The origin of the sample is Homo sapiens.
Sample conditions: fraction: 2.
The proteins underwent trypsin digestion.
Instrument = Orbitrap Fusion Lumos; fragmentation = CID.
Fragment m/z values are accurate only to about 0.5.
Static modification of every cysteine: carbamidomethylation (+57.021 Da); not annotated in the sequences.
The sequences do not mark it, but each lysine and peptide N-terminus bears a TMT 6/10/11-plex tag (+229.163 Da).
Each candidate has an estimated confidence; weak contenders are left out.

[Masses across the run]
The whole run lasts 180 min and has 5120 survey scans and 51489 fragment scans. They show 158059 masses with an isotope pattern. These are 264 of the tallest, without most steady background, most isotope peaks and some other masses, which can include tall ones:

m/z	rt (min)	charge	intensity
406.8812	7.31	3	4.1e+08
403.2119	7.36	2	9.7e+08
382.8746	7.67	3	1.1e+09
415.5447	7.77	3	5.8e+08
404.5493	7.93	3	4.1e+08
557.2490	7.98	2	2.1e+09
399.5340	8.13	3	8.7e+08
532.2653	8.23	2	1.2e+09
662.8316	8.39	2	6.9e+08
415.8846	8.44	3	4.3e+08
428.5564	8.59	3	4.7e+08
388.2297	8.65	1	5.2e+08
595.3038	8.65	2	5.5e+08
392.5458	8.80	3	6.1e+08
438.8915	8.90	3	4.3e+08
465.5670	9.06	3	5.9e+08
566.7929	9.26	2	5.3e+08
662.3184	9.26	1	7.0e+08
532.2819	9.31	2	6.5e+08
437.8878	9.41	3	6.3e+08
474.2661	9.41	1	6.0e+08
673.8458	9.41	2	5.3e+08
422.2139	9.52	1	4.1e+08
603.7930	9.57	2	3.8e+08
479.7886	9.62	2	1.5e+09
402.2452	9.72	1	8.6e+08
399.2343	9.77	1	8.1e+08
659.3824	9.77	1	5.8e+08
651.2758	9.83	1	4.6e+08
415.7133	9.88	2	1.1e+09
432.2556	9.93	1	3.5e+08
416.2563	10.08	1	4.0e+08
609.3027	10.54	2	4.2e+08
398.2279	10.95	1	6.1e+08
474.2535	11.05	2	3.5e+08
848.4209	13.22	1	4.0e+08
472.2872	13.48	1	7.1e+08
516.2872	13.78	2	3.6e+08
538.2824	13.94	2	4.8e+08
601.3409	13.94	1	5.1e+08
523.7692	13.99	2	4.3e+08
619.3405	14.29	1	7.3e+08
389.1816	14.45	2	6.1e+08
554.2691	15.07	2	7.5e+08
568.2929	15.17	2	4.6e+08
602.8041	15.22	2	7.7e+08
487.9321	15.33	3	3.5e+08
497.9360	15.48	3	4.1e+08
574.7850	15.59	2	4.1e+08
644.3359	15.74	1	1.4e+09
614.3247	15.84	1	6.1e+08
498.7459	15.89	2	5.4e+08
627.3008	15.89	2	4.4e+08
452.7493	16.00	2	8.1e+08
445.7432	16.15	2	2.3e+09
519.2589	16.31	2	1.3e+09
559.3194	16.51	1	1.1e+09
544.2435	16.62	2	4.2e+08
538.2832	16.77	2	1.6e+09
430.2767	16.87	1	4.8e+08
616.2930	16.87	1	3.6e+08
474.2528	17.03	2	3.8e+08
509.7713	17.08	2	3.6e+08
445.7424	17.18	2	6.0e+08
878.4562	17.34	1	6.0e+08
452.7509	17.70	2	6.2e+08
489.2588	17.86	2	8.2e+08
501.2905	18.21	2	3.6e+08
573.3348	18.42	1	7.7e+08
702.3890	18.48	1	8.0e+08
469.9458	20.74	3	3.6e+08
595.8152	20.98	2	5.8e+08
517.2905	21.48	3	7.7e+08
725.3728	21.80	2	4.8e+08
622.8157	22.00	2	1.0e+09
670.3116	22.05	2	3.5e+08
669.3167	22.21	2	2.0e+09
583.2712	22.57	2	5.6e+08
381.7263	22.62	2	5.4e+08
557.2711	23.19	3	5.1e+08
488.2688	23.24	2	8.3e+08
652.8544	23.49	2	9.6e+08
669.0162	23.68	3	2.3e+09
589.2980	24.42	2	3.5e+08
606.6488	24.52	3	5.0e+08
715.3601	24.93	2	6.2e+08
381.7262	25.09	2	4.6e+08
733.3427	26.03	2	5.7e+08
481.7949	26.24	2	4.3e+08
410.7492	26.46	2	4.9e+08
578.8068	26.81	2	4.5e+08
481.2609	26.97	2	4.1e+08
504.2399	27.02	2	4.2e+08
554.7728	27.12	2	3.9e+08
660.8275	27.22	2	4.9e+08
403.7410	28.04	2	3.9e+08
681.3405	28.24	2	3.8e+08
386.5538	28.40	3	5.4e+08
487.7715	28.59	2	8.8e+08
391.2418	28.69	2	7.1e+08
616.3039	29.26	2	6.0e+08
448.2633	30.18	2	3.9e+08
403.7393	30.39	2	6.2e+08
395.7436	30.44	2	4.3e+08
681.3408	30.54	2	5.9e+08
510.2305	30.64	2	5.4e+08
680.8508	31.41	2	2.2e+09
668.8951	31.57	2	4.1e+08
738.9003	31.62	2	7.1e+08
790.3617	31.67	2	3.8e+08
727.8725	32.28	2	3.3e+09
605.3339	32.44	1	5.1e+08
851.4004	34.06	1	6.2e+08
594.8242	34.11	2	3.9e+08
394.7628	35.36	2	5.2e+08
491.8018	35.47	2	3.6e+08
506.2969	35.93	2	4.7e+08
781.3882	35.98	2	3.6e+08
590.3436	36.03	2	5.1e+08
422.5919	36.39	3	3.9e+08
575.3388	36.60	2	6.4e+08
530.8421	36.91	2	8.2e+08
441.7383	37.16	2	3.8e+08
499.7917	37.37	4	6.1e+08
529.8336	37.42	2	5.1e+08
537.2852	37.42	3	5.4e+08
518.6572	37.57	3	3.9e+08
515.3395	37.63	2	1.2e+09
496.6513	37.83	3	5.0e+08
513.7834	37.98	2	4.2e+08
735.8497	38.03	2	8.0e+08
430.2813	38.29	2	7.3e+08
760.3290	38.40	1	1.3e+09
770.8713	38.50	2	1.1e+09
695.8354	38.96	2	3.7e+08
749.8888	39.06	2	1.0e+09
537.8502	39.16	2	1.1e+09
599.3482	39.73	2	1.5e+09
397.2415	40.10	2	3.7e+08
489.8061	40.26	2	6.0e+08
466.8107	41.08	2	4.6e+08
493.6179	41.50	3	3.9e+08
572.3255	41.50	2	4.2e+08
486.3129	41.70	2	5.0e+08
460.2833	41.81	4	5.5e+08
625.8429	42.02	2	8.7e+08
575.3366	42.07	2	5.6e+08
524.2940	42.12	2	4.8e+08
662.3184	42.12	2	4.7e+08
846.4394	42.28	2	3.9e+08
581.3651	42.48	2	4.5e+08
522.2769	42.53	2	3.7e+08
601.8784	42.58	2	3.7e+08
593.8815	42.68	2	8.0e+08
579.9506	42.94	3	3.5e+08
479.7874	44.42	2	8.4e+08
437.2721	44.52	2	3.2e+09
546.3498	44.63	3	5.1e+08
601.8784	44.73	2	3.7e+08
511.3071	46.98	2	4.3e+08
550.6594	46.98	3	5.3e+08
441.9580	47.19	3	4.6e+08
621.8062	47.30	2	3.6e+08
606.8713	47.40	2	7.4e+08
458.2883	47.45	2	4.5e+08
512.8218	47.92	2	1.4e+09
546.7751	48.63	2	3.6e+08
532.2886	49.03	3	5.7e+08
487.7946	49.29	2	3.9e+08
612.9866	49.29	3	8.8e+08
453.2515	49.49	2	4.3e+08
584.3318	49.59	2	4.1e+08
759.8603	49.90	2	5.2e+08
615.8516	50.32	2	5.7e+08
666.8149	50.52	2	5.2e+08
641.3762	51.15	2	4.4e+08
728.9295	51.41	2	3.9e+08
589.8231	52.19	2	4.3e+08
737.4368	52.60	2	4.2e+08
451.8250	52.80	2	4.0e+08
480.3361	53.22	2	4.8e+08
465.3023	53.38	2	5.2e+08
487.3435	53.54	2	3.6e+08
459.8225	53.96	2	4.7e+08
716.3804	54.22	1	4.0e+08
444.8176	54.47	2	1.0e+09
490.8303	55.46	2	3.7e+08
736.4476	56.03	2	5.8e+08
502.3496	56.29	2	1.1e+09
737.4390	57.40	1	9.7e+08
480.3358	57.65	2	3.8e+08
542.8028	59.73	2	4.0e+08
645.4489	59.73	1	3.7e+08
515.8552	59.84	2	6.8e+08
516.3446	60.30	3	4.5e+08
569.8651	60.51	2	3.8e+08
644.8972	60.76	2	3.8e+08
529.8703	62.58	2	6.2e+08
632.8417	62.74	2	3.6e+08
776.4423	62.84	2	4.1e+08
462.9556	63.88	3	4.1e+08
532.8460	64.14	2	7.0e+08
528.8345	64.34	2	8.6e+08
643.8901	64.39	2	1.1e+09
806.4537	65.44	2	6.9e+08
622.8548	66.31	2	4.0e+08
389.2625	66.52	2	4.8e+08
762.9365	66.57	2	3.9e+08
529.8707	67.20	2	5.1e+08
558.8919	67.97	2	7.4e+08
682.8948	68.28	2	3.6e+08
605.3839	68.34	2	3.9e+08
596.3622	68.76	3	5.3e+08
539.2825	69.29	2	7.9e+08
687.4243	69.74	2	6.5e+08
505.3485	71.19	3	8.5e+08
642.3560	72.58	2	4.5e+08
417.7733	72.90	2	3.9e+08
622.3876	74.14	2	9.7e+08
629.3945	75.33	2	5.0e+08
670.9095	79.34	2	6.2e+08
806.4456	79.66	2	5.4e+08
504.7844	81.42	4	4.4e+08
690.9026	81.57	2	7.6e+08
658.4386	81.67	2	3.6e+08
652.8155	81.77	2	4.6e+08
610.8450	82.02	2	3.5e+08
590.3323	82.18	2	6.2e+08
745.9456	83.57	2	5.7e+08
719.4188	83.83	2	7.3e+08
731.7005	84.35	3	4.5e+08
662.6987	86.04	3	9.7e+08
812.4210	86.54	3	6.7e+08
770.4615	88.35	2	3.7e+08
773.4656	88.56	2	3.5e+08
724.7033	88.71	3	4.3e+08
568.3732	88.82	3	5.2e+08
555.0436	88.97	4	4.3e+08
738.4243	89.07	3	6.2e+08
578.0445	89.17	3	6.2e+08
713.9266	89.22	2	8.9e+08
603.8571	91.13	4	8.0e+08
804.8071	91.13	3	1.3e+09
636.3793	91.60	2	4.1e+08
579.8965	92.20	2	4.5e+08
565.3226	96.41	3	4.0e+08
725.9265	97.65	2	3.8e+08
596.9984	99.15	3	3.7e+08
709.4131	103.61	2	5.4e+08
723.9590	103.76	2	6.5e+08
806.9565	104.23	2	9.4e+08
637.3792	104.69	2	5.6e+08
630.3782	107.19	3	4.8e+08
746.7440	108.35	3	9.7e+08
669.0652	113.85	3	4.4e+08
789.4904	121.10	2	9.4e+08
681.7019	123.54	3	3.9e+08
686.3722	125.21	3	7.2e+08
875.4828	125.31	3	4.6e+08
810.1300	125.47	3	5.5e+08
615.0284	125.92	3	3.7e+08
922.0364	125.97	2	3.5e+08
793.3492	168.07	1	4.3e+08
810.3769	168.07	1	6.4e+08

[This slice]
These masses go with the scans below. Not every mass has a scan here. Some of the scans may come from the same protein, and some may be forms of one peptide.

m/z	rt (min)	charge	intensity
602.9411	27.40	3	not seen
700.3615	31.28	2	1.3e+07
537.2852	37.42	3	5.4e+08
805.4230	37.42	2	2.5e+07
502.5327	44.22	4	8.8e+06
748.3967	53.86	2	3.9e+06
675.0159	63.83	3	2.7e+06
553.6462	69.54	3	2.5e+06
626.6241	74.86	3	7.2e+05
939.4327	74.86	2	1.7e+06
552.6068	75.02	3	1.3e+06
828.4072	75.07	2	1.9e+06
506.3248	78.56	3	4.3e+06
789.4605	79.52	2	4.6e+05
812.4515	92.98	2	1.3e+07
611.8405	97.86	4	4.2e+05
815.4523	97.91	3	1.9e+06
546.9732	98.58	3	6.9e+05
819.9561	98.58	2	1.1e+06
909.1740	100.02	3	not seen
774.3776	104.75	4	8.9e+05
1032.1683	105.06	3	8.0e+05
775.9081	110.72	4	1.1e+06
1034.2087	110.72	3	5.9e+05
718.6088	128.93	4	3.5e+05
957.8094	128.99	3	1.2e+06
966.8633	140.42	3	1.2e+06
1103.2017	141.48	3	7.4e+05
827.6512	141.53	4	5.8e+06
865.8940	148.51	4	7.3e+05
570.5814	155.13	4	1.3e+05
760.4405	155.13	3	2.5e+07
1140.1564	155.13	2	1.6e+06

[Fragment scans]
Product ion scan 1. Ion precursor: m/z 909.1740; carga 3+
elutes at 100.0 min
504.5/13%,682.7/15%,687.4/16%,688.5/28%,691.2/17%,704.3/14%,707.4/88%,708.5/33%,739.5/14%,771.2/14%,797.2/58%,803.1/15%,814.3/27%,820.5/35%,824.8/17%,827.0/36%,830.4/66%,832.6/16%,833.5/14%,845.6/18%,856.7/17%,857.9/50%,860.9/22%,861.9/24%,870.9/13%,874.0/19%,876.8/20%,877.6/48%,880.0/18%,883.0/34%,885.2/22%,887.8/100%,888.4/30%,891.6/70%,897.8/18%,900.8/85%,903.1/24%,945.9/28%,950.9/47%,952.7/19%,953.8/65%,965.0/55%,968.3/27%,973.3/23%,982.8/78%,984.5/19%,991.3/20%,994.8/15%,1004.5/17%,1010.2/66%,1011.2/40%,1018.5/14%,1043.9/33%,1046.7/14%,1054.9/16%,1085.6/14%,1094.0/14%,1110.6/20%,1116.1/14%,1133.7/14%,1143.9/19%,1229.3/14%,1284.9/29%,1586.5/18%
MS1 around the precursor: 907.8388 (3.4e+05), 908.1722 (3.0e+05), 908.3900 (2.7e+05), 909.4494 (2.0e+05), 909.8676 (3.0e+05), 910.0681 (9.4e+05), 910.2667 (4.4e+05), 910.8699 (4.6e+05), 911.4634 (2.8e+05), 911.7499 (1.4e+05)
First choice: KLSLGQYDNDAGGQLPFSK [almost certain, 99%]
From: Tensin-3 (TNS3, Q68CZ2)
Fragment matches:
707.4: y4
820.5: y5
1133.7: y9
885.2: y14++
900.8: b4
1085.6: b6
797.2: b10++
832.6: b11++
860.9: b12++
953.8: b14++
1010.2: b15++
682.7: b8++ or b2-H2O
739.5: y12++ or b9++
708.5: y4 isotope

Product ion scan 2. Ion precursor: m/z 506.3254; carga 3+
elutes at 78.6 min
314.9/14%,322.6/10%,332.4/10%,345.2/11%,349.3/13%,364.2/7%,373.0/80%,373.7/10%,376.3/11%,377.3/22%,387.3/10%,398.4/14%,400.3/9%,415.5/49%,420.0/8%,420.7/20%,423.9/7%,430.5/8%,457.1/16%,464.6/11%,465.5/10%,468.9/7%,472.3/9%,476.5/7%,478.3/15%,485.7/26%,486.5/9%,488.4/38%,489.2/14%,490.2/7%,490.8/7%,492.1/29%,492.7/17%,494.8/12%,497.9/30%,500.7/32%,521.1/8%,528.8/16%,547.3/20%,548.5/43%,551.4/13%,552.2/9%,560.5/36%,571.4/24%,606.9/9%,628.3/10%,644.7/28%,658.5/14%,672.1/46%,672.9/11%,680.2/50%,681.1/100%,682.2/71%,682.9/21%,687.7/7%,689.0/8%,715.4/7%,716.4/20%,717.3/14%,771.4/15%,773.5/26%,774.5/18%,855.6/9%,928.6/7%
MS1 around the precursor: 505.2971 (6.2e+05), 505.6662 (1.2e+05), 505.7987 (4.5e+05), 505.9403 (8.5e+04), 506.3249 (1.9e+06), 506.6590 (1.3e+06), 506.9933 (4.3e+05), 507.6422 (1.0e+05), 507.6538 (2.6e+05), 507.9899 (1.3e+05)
First choice: none found

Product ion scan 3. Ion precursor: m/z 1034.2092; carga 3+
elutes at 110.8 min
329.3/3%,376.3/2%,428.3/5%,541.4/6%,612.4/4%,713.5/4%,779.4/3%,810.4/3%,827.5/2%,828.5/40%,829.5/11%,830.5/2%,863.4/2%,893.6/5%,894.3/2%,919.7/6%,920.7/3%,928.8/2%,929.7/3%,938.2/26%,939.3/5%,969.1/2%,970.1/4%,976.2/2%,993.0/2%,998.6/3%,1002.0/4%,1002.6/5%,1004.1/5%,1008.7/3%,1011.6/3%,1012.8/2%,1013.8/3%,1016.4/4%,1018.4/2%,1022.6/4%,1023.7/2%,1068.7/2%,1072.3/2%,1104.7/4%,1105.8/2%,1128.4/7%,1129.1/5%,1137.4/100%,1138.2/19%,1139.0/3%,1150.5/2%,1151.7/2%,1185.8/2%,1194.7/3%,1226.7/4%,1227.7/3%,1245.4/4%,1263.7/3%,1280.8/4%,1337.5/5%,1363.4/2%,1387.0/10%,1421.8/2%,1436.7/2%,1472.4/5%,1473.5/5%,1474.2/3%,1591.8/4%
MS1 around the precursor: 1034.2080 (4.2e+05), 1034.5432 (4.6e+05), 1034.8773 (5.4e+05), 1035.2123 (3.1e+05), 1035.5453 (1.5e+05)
First choice: VVLATDPDADRLAAAELQENGCWK [almost certain, 99%]
From: Glucose 1,6-bisphosphate synthase (PGM2L1, Q6PCE3)
Fragment matches:
376.3: y1
779.4: y4
893.6: y5
1150.5: y7
1263.7: y8
938.2: y14++
1137.4: y18++
1194.7: y19++
1280.8: y21++
1387.0: y23++
329.3: b1
428.3: b2
541.4: b3
612.4: b4
713.5: b5
828.5: b6
1226.7: b10
919.7: b16++
976.2: b17++
1104.7: b19++
1363.4: b23++
829.5: b6 isotope
1227.7: b10 isotope

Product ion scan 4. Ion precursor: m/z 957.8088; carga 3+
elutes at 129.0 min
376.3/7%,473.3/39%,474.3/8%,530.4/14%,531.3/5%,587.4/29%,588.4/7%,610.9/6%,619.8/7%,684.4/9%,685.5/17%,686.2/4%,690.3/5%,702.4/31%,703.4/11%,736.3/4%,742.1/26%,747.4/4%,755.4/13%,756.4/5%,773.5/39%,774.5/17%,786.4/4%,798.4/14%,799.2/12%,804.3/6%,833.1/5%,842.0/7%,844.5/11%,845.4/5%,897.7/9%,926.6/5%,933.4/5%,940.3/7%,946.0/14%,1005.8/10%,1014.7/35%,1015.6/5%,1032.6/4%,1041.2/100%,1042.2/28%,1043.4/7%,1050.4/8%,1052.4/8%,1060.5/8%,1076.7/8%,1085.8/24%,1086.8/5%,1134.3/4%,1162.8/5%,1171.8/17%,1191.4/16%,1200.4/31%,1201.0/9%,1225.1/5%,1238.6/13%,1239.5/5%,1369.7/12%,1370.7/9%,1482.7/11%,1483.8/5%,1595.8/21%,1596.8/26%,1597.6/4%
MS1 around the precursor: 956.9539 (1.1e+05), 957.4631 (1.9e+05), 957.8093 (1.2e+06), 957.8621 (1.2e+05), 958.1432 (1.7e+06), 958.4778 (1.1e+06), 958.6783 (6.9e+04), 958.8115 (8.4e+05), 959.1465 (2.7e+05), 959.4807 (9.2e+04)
First choice: YDIDTNTWMLLSEDTAADGGPK [almost certain, 99%]
From: Muskelin (MKLN1, Q9UL63)
Fragment matches:
376.3: y1
473.3: y2
530.4: y3
587.4: y4
702.4: y5
773.5: y6
844.5: y7
1060.5: y9
736.3: b4
1052.4: b7
1238.6: b8
1369.7: b9
1482.7: b10
1595.8: b11
798.4: b11++
842.0: b12++
1014.7: b15++
1085.8: b17++
1171.8: b19++
1200.4: b20++
684.4: y5-H2O
755.4: y6-H2O
833.1: b12-H2O++
897.7: b13-H2O++
1041.2: b16-H2O++
1076.7: b17-H2O++
685.5: b9++ or y5-NH3
474.3: y2 isotope
531.3: y3 isotope
588.4: y4 isotope
703.4: y5 isotope
774.5: y6 isotope
845.4: y7 isotope
1370.7: b9 isotope
1483.8: b10 isotope

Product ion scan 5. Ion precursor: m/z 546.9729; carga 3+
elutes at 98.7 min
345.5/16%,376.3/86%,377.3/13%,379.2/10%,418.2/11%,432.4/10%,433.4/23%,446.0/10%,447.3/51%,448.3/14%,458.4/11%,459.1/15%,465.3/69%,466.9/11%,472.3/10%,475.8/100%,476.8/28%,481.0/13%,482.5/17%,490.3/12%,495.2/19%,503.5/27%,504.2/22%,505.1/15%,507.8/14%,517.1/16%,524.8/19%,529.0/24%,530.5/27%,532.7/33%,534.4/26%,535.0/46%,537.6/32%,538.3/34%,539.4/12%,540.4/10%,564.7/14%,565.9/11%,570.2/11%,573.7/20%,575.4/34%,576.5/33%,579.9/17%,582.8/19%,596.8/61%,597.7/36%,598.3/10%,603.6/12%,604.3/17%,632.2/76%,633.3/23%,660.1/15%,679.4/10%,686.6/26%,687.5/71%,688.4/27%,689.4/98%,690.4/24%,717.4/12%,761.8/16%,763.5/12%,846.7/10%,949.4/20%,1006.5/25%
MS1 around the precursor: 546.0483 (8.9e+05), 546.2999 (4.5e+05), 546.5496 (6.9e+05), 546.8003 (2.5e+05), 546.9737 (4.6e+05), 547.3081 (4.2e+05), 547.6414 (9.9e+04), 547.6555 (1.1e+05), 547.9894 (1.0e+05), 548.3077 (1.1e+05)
First choice: NMTIPYGWAK [almost certain, 99%]
From: 1-acylglycerol-3-phosphate O-acyltransferase ABHD5 (ABHD5, Q8WTS1)
Fragment matches:
376.3: y1
447.3: y2
690.4: y4
532.7: y7++
582.8: y8++
689.4: b4
949.4: b6
1006.5: b7
596.8: b8++
632.2: b9++
377.3: y1 isotope
448.3: y2 isotope

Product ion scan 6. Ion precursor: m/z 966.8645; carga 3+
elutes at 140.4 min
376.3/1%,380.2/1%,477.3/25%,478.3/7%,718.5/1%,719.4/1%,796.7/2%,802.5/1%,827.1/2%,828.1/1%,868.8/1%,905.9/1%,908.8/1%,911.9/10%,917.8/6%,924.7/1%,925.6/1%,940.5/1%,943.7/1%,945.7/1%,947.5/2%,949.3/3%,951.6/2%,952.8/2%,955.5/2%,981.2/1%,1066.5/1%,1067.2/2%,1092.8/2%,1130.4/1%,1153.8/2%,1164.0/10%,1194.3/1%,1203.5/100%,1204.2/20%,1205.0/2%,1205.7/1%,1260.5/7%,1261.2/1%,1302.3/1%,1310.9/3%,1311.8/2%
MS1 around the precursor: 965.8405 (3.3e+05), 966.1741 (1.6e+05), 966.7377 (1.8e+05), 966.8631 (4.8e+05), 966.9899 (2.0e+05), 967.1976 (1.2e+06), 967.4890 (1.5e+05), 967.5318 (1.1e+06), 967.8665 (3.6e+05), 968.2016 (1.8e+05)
First choice: GTHMGPSEIGLLATVGVTEVEVN(deam)K at M+1 [less likely, 25%]; else IQEIIEDLEAQVTLECAIPQK [less likely, 15%]; else GTHMGPSEIGLLATVGVTEVEVNK at M+2 [less likely, 10%]; else something unlisted [about even, 50%]
From: Gephyrin (GPHN, Q9NQX3), if the peptide is right
Fragment matches for the leading candidate:
1204.2: b22++

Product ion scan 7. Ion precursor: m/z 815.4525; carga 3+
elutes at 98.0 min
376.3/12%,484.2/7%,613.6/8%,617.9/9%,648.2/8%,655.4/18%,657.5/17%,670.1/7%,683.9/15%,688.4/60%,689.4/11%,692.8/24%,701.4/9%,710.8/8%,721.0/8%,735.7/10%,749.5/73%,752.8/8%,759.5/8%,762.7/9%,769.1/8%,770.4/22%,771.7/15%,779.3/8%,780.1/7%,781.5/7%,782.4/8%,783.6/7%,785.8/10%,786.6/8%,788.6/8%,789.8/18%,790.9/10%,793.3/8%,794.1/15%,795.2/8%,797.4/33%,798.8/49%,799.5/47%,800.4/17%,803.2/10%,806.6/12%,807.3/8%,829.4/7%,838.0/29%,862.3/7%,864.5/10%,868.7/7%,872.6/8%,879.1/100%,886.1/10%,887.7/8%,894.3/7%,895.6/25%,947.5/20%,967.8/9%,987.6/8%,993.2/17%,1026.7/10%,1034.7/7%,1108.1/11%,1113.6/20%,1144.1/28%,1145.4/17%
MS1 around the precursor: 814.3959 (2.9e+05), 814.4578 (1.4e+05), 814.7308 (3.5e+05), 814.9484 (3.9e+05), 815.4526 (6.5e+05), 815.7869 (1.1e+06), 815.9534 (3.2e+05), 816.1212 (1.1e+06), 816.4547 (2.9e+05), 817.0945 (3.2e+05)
First choice: FYDDKVSALMQPSQK [almost certain, 99%]
From: Tensin-3 (TNS3, Q68CZ2)
Fragment matches:
376.3: y1
688.4: y4
947.5: y6
838.0: y11++
895.6: y12++
1034.7: y14++
655.4: b3
770.4: b4
657.5: b7++
692.8: b8++
749.5: b9++
879.1: b11++
799.5: y5-NH3
1113.6: y8-H2O
683.9: b8-H2O++
689.4: y4 isotope
800.4: y5-NH3 isotope

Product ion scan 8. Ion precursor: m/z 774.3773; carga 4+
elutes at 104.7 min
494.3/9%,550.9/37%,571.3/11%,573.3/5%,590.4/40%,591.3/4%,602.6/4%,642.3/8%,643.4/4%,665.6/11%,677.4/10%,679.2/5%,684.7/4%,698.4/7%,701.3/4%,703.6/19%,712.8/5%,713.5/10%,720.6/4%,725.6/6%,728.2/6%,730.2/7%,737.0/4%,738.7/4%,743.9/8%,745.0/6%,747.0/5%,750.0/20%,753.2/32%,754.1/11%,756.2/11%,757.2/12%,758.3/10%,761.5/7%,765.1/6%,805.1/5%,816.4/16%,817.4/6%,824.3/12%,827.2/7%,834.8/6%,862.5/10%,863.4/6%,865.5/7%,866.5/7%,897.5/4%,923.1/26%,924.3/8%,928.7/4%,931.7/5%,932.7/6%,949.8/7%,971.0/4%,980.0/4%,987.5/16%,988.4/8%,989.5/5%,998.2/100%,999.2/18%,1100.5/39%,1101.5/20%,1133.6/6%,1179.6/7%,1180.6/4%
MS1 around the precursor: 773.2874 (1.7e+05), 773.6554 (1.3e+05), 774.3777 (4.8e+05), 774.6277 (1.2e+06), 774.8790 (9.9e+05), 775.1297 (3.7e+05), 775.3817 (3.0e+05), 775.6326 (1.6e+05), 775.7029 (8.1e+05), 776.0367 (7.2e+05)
First choice: GGMDYAYIPPPGLQPEPGYGYAPNQGR [highly likely, 90%]
From: Lipoma-preferred partner (LPP, Q93052)
Fragment matches:
571.3: y5
642.3: y6
862.5: y8
703.6: y13++
998.2: y19++
753.2: b5
824.3: b6
987.5: b7
494.3: b7++
1100.5: b8
550.9: b8++
590.4: b4 or y11++
643.4: y6 isotope
754.1: b5 isotope
863.4: y8 isotope
988.4: b7 isotope
1101.5: b8 isotope

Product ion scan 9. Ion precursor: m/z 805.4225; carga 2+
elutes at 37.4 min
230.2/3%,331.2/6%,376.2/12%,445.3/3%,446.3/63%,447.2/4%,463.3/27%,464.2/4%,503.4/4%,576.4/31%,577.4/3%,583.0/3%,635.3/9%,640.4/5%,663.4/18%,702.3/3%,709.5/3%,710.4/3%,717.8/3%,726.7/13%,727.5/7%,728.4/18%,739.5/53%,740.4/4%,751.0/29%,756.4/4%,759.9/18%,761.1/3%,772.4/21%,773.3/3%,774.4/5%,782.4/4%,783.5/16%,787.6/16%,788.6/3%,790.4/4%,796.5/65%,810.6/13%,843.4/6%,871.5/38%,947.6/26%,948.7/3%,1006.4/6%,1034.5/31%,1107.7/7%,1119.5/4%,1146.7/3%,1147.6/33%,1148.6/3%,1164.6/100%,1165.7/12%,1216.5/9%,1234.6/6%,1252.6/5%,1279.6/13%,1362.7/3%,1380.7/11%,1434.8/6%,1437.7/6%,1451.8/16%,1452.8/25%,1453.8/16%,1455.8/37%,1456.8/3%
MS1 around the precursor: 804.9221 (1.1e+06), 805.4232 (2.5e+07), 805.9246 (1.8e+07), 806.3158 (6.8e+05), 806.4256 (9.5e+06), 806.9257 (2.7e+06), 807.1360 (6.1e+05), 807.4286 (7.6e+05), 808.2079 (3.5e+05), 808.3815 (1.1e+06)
First choice: TDGCHAYLSK [almost certain, 99%]
From: Adenylyl cyclase-associated protein 1 (CAP1, Q01518)
Fragment matches:
376.2: y1
463.3: y2
576.4: y3
739.5: y4
810.6: y5
947.6: y6
1107.7: y7
1164.6: y8
583.0: y8++
1279.6: y9
640.4: y9++
331.2: b1
446.3: b2
503.4: b3
663.4: b4
871.5: b6
1034.5: b7
1147.6: b8
1234.6: b9
445.3: y2-H2O
1146.7: y8-H2O
782.4: b5-H2O
1216.5: b9-H2O
635.3: a4
772.4: a5
843.4: a6
1006.4: a7
1119.5: a8
796.5: prec-H2O++
447.2: b2 isotope
464.2: y2 isotope
577.4: y3 isotope
740.4: y4 isotope
948.7: y6 isotope
1148.6: b8 isotope
1165.7: y8 isotope

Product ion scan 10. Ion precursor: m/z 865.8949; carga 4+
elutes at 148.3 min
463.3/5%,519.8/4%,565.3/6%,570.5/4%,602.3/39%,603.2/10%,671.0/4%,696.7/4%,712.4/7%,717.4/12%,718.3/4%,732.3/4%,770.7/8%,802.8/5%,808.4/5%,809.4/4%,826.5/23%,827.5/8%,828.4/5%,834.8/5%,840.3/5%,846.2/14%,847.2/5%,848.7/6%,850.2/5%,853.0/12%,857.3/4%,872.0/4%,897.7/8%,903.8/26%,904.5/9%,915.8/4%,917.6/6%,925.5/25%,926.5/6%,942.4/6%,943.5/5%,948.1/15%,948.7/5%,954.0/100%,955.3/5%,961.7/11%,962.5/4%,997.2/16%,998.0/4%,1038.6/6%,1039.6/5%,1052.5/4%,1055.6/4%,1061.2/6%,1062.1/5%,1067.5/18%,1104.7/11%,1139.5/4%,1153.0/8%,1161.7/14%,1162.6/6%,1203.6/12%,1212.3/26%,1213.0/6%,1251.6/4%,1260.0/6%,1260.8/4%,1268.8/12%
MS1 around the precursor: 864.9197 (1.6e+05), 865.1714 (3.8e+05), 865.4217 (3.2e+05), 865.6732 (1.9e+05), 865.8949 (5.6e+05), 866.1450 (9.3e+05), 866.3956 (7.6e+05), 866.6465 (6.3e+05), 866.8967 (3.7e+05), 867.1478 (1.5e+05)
First choice: STFFNVLTNSQASAENFPFCTIDPNESR + a calcium ion in place of two protons (+37.947 Da) (site open) [about even, 40%]; else something unlisted [about even, 60%]
From: Isoform 3 of Obg-like ATPase 1 (OLA1, Q9NTK5-3) (or a close relative), if the peptide is right
Fragment matches:
602.3: y5
717.4: y6
961.7: y16++
997.2: y17++
1104.7: y19++
1161.7: y20++
1212.3: y21++
1268.8: y22++
565.3: b3
712.4: b4
826.5: b5
925.5: b6
1038.6: b7
808.4: b5-H2O
603.2: y5 isotope
718.3: y6 isotope
827.5: b5 isotope
926.5: b6 isotope
1039.6: b7 isotope

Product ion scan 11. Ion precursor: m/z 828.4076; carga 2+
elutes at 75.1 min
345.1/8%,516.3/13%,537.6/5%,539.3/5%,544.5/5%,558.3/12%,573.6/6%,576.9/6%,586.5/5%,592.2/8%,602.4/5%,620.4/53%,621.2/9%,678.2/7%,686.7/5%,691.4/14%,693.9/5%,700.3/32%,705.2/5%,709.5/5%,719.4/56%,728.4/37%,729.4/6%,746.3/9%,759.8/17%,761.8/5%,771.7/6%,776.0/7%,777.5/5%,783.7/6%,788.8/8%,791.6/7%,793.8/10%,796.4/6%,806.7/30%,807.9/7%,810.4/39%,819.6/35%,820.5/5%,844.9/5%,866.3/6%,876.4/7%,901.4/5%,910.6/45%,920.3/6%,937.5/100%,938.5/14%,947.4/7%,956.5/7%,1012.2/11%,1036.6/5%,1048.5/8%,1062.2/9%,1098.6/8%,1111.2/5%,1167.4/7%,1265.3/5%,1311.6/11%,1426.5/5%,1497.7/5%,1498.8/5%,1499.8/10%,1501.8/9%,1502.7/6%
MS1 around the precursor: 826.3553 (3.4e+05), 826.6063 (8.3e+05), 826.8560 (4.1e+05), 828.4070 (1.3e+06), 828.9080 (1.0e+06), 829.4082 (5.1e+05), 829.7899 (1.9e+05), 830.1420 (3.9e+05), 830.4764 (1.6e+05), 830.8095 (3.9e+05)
First choice: DSGMVPMTGFTQR [almost certain, 99%]
From: Muskelin (MKLN1, Q9UL63)
Fragment matches:
709.5: y6
937.5: y8
1036.6: y9
1167.4: y10
1311.6: y12
345.1: b1
620.4: b4
719.4: b5
947.4: b7
1048.5: b8
602.4: b4-H2O
592.2: a4
691.4: a5 or y6-H2O
819.6: prec-H2O++
621.2: b4 isotope
938.5: y8 isotope

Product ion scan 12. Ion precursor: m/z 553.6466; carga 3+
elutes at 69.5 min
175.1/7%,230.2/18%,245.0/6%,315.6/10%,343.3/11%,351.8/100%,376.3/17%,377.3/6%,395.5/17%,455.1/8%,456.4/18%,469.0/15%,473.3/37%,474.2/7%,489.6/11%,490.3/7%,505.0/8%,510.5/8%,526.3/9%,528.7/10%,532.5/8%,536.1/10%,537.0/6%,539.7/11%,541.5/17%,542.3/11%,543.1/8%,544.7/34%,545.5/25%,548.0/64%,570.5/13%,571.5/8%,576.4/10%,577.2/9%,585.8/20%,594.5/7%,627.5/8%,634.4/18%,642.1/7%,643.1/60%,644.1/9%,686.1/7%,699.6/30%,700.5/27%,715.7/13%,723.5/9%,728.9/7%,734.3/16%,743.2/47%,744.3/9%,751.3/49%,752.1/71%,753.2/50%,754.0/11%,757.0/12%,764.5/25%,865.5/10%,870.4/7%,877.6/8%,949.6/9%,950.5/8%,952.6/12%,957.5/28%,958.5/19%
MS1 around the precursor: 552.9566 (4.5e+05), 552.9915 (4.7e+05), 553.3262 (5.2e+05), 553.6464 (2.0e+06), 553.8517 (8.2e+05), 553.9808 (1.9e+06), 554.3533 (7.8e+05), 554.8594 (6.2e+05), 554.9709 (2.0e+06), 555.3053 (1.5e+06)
First choice: KDSFFSNISR [almost certain, 99%]
From: TBC1 domain family member 5 (TBC1D5, Q92609)
Fragment matches:
175.1: y1
576.4: y5
723.5: y6
870.4: y7
957.5: y8
351.8: b2++
395.5: b3++
469.0: b4++
585.8: b6++
643.1: b7++
699.6: b8++
743.2: b9++
548.0: prec-H2O+++
958.5: y8 isotope

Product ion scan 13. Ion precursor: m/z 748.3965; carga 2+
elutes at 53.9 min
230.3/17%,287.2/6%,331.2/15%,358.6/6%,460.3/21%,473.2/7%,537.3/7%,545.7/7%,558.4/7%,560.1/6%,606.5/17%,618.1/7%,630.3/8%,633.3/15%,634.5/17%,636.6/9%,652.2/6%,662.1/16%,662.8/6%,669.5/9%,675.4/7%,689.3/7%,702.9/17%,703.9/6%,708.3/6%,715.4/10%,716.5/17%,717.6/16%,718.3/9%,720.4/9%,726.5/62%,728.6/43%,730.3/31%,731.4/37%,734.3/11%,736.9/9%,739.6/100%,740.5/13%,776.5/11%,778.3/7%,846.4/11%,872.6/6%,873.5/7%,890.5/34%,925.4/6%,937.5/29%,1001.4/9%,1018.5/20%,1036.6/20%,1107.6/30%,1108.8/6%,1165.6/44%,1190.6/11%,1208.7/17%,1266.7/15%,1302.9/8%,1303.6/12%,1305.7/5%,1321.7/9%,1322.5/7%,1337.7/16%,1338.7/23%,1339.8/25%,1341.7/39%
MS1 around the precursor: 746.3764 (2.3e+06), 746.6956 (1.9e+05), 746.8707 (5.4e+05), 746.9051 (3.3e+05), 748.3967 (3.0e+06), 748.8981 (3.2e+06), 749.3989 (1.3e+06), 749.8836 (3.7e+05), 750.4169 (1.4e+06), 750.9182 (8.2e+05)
First choice: TFQNGCVATLR [almost certain, 99%]
From: Glucose 1,6-bisphosphate synthase (PGM2L1, Q6PCE3)
Fragment matches:
776.5: y7
890.5: y8
1018.5: y9
1165.6: y10
331.2: b1
606.5: b3
720.4: b4
937.5: b6
1036.6: b7
1107.6: b8
1208.7: b9
1321.7: b10
872.6: y8-H2O
873.5: y8-NH3
1001.4: y9-NH3
1190.6: b9-H2O
460.3: y4 or b2-H2O
739.6: prec-H2O++
1108.8: b8 isotope
1322.5: b10 isotope

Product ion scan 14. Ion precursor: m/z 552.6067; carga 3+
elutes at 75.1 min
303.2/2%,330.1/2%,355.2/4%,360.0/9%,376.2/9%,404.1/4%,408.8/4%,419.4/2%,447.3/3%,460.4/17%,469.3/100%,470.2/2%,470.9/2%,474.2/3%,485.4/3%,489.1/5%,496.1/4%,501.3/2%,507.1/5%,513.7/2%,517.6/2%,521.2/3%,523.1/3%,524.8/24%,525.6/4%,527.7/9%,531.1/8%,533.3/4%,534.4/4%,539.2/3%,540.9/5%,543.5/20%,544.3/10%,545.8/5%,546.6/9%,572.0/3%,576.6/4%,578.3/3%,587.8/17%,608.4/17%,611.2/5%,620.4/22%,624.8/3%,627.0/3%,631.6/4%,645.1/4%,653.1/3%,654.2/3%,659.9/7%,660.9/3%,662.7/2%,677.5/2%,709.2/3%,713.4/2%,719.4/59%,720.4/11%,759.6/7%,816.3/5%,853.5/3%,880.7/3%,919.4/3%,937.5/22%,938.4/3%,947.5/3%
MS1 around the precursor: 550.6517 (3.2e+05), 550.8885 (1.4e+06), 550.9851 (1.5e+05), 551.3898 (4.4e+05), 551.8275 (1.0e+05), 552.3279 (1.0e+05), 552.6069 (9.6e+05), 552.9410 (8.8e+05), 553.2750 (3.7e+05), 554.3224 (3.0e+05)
Same neutral mass as scan 11, at another charge and at about the same time. The peaks in common include that scan's b4, b5, b7 and y8.
First choice: DSGMVPMTGFTQR [almost certain, 99%]
From: Muskelin (MKLN1, Q9UL63)
Fragment matches:
303.2: y2
608.4: y5
937.5: y8
469.3: y8++
620.4: b4
719.4: b5
947.5: b7
524.8: b8++
460.4: y8-H2O++
546.6: prec-H2O+++
720.4: b5 isotope
938.4: y8 isotope

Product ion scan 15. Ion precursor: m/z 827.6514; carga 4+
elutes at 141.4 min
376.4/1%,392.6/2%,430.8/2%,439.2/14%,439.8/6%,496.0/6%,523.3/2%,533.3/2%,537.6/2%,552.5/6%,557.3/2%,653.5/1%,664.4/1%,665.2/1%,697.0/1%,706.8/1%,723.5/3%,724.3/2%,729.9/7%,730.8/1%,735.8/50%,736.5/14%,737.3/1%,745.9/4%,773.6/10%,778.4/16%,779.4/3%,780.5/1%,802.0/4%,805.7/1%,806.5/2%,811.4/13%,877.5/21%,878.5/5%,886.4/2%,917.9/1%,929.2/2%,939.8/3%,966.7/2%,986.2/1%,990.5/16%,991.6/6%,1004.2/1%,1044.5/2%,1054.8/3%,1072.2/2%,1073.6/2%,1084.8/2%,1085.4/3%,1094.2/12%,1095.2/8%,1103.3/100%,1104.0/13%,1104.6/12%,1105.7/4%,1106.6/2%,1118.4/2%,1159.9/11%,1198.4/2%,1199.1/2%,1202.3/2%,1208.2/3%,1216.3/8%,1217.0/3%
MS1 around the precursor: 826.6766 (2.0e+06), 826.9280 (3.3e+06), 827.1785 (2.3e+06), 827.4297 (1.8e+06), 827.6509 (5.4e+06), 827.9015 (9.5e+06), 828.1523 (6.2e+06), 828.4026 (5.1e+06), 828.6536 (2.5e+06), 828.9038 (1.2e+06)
First choice: SSEMNVLIPTEGGDFNEFPVPEQFK, carrying a calcium ion in place of two protons (+37.947 Da) at an undetermined site [highly likely, 90%]
From: Adenylyl cyclase-associated protein 1 (CAP1, Q01518)
Fragment matches:
523.3: y2
939.8: y14++
1054.8: y16++
1103.3: y17++
1159.9: y18++
533.3: b3
778.4: b5
990.5: b7
1094.2: y17-H2O++
735.8: b12-H2O++
439.2: y5++ or b6++
877.5: y5 or b6
779.4: b5 isotope
991.6: b7 isotope

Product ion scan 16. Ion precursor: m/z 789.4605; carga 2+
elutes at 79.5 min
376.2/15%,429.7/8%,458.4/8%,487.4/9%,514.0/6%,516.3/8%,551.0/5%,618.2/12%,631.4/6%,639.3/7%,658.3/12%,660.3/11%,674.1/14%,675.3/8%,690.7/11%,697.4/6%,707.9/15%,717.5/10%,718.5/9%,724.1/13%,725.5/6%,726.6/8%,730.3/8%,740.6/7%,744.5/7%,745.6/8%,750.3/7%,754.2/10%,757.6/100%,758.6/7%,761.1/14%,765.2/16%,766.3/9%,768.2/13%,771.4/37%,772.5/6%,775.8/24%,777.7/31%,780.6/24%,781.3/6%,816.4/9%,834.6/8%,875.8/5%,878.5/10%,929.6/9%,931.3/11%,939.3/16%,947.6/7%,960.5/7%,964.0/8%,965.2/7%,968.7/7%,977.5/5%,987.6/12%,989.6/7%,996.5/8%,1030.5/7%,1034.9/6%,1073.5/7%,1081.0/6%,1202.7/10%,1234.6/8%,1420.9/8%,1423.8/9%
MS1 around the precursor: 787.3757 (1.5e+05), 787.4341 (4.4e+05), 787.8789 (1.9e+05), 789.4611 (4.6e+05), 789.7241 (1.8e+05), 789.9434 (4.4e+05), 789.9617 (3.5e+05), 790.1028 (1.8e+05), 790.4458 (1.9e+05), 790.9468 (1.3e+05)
First choice: NSLSLSEIEK [almost certain, 99%]
From: ADP-ribosylation factor-like protein 4A (ARL4A, P40617)
Fragment matches:
376.2: y1
834.6: y5
947.6: y6
1234.6: y9
631.4: b4
744.5: b5
960.5: b7
1073.5: b8
1202.7: b9
730.3: y4-NH3
816.4: y5-H2O
929.6: y6-H2O
516.3: a3
618.2: y3 or y9++
780.6: prec-H2O++

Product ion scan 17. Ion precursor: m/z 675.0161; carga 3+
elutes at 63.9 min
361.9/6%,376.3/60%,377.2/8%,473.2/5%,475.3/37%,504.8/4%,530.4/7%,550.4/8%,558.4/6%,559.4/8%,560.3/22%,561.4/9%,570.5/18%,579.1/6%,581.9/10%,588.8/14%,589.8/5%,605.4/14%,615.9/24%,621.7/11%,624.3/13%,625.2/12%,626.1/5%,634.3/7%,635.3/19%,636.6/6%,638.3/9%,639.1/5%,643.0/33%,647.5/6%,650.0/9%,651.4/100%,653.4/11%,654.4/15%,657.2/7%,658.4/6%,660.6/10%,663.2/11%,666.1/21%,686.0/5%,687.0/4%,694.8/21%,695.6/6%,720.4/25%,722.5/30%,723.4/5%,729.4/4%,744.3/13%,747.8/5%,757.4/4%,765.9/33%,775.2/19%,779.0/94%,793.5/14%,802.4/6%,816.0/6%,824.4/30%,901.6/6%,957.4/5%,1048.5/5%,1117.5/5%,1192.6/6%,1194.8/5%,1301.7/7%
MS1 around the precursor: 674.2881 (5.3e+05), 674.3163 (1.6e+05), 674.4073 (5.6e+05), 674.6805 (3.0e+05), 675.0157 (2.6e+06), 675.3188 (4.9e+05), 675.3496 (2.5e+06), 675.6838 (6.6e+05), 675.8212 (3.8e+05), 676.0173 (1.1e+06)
First choice: SVNPNDTCLASCVK [almost certain, 99%]
From: Tetraspanin-13 (TSPAN13, O95857)
Fragment matches:
376.3: y1
475.3: y2
635.3: y3
722.5: y4
361.9: y4++
793.5: y5
530.4: b3
957.4: b7
1117.5: b8
559.4: b8++
615.9: b9++
1301.7: b10
651.4: b10++
694.8: b11++
775.2: b12++
824.4: b13++
1048.5: y7-H2O
550.4: b8-H2O++
686.0: b11-H2O++
765.9: b12-H2O++
377.2: y1 isotope

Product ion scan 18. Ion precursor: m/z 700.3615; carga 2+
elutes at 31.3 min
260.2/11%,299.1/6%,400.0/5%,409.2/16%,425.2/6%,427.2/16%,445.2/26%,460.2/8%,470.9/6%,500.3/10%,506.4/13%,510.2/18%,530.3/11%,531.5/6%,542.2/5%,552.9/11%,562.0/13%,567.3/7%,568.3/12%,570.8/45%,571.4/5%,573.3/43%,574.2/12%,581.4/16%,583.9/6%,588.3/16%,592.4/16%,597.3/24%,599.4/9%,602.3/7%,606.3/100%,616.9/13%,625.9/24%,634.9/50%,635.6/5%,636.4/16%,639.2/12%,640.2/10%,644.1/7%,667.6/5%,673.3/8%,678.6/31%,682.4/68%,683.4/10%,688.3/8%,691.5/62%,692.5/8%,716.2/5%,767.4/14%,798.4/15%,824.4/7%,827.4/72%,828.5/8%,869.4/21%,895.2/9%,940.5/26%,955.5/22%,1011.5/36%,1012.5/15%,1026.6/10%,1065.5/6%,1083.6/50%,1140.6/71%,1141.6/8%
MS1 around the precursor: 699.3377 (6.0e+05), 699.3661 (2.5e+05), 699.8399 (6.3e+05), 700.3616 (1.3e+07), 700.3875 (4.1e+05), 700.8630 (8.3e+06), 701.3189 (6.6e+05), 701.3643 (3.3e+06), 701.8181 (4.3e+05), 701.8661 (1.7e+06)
First choice: no reliable match

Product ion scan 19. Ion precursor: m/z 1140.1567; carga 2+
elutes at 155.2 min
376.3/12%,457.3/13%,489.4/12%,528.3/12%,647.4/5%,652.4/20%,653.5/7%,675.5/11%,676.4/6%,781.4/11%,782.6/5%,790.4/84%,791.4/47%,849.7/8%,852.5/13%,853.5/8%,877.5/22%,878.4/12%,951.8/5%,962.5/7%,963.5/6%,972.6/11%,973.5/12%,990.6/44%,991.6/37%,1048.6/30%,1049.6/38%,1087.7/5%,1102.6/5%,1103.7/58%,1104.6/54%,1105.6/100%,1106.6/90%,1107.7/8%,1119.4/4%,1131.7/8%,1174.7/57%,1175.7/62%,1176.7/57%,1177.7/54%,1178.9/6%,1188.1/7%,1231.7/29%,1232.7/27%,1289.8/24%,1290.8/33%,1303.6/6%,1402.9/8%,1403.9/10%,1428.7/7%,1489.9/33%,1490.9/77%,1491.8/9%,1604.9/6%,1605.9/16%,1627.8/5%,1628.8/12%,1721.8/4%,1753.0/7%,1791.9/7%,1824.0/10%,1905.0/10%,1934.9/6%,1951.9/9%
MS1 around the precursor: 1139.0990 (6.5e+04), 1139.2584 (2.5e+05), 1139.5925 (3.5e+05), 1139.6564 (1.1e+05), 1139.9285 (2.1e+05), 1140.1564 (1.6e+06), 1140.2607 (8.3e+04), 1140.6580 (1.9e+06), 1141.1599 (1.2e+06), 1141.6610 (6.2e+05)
First choice: VQAFDSLLAGPVAEYLK [almost certain, 99%]
From: Adenylyl cyclase-associated protein 1 (CAP1, Q01518)
Fragment matches:
376.3: y1
489.4: y2
652.4: y3
781.4: y4
852.5: y5
1048.6: y7
1105.6: y8
1176.7: y9
1289.8: y10
1402.9: y11
1489.9: y12
1604.9: y13
457.3: b2
528.3: b3
675.5: b4
790.4: b5
877.5: b6
990.6: b7
1103.7: b8
1174.7: b9
1231.7: b10
1627.8: b14
1087.7: y8-H2O
972.6: b7-H2O
973.5: b7-NH3
647.4: a4
962.5: a7
653.5: y3 isotope
676.4: b4 isotope
782.6: y4 isotope
791.4: b5 isotope
853.5: y5 isotope
878.4: b6 isotope
1232.7: b10 isotope

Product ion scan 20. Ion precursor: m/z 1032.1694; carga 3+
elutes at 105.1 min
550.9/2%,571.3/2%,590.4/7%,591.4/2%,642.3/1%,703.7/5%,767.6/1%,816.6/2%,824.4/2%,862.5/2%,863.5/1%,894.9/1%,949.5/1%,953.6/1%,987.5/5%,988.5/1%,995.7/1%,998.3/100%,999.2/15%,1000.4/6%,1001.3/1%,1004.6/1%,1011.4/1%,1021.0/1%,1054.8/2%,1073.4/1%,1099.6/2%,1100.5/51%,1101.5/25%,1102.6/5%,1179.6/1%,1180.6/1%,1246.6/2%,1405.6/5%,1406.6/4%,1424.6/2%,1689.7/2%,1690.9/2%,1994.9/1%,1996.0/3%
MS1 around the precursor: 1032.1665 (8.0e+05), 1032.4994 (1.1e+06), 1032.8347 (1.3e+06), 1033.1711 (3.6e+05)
The same neutral mass as scan 8, in a different charge state and at about the same time. Recurring here: that scan's b6, b7, b8, y5, y6, y8, y13++ and y19++.
First choice: GGMDYAYIPPPGLQPEPGYGYAPNQGR [highly likely, 90%]
From: Lipoma-preferred partner (LPP, Q93052)
Fragment matches:
571.3: y5
642.3: y6
862.5: y8
1405.6: y13
703.7: y13++
998.3: y19++
1054.8: y20++
824.4: b6
987.5: b7
1100.5: b8
1996.0: b17-NH3
863.5: y8 isotope
988.5: b7 isotope
1101.5: b8 isotope
1406.6: y13 isotope

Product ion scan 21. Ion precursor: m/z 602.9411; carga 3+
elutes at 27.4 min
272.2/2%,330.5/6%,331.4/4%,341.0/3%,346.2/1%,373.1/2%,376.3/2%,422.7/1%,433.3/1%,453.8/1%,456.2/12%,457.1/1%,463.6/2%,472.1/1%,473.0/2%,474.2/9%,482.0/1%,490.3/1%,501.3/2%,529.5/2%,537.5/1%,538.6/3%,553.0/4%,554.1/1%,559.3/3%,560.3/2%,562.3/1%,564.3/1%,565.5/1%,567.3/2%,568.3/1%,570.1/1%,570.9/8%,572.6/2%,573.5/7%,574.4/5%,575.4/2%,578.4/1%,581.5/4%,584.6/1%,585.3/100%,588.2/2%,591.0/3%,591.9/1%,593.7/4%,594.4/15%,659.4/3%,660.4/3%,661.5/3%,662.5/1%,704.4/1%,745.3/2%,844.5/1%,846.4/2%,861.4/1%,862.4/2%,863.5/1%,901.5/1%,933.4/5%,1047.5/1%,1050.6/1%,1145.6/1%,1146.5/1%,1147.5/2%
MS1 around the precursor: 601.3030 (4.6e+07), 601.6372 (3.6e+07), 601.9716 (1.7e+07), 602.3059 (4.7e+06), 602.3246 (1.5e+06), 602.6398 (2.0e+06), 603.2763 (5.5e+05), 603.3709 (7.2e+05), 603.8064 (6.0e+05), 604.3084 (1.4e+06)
First choice: EDSCNAGPEDIQSR [about even, 60%]; else something unlisted [about even, 40%]
From: Muskelin (MKLN1, Q9UL63), if the peptide is right
Fragment matches:
474.2: b2
373.1: y3-NH3
456.2: b2-H2O
457.1: b2-H2O isotope

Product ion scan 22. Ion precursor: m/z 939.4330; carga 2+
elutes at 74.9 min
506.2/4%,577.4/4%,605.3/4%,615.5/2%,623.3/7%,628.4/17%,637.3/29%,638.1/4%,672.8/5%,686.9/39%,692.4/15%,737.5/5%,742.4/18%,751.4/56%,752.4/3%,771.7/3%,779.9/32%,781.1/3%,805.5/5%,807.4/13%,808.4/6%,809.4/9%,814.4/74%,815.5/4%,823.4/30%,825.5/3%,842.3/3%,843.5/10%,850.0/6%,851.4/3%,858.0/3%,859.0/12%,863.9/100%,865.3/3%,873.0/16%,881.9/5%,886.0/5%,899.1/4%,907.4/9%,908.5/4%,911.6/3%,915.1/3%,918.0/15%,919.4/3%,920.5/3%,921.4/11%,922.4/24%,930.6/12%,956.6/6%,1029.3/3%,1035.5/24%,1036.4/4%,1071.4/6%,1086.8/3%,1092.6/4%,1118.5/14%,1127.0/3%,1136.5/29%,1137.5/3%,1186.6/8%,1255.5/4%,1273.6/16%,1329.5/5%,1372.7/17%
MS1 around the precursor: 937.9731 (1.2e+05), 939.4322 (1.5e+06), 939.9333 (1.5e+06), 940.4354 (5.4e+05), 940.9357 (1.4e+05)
First choice: AFEDDDITHVEGSVD [almost certain, 99%]
From: Isoform 3 of Obg-like ATPase 1 (OLA1, Q9NTK5-3) (or a close relative)
Fragment matches:
506.2: y5
605.3: y6
742.4: y7
843.5: y8
956.6: y9
1071.4: y10
1186.6: y11
577.4: b3
692.4: b4
807.4: b5
922.4: b6
1035.5: b7
1136.5: b8
1273.6: b9
637.3: b9++
1372.7: b10
686.9: b10++
751.4: b11++
779.9: b12++
823.4: b13++
873.0: b14++
1118.5: b8-H2O
1255.5: b9-H2O
814.4: b13-H2O++
863.9: b14-H2O++
930.6: prec-H2O++
808.4: b5 isotope
1036.4: b7 isotope
1137.5: b8 isotope

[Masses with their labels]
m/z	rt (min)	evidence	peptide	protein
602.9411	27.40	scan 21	EDSCNAGPEDIQSR (uncertain)	MKLN1, if the peptide is right
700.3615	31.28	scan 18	unassigned	-
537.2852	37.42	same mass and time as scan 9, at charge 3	TDGCHAYLSK	CAP1
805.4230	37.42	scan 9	TDGCHAYLSK	CAP1
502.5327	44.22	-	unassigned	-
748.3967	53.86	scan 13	TFQNGCVATLR	PGM2L1
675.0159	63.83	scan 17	SVNPNDTCLASCVK	TSPAN13
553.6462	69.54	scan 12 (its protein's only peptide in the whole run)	KDSFFSNISR	TBC1D5 (rests on one peptide)
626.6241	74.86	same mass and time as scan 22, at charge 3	AFEDDDITHVEGSVD	OLA1 (or a close relative)
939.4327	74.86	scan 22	AFEDDDITHVEGSVD	OLA1 (or a close relative)
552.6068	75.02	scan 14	DSGMVPMTGFTQR	MKLN1
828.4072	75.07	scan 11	DSGMVPMTGFTQR	MKLN1
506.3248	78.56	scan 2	unassigned	-
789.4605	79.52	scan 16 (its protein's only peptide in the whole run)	NSLSLSEIEK	ARL4A (rests on one peptide)
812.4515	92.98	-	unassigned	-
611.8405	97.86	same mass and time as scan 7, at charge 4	FYDDKVSALMQPSQK	TNS3
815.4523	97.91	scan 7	FYDDKVSALMQPSQK	TNS3
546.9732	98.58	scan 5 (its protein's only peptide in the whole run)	NMTIPYGWAK	ABHD5 (rests on one peptide)
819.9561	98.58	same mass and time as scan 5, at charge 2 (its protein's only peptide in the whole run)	NMTIPYGWAK	ABHD5 (rests on one peptide)
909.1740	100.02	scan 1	KLSLGQYDNDAGGQLPFSK	TNS3
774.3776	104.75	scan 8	GGMDYAYIPPPGLQPEPGYGYAPNQGR	LPP
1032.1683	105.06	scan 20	GGMDYAYIPPPGLQPEPGYGYAPNQGR	LPP
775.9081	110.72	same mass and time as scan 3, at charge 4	VVLATDPDADRLAAAELQENGCWK	PGM2L1
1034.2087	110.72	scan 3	VVLATDPDADRLAAAELQENGCWK	PGM2L1
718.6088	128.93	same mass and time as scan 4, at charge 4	YDIDTNTWMLLSEDTAADGGPK	MKLN1
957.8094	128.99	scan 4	YDIDTNTWMLLSEDTAADGGPK	MKLN1
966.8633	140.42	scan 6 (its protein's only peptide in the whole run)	GTHMGPSEIGLLATVGVTEVEVN(deam)K at M+1 (only a guess)	GPHN, if the peptide is right (rests on one peptide)
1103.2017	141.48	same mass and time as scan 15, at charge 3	SSEMNVLIPTEGGDFNEFPVPEQFK, carrying a calcium ion in place of two protons (+37.947 Da) at an undetermined site	CAP1
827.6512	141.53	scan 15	SSEMNVLIPTEGGDFNEFPVPEQFK, carrying a calcium ion in place of two protons (+37.947 Da) at an undetermined site	CAP1
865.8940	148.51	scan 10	STFFNVLTNSQASAENFPFCTIDPNESR, carrying a calcium ion in place of two protons (+37.947 Da) at an undetermined site (only a guess)	OLA1 (or a close relative), if the peptide is right
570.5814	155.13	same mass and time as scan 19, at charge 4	VQAFDSLLAGPVAEYLK	CAP1
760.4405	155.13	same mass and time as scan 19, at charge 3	VQAFDSLLAGPVAEYLK	CAP1
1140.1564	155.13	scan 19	VQAFDSLLAGPVAEYLK	CAP1

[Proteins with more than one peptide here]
- Scans 1 and 7: 2 peptides of Tensin-3 (TNS3, Q68CZ2). These scans cover residues 143-157 and 774-792 of its 1445 residues.
- Scans 3 and 13: 2 peptides of Glucose 1,6-bisphosphate synthase (PGM2L1, Q6PCE3). These scans cover residues 327-350 and 558-568 of its 622 residues.
- Scans 4, 11 and 14: 2 peptides of Muskelin (MKLN1, Q9UL63). These scans cover residues 364-385 and 505-517 of its 735 residues. Scan 21 may belong here too.
- Scans 9, 15 and 19: 3 peptides of Adenylyl cyclase-associated protein 1 (CAP1, Q01518). These scans cover residues 44-60, 413-422 and 434-458 of its 475 residues.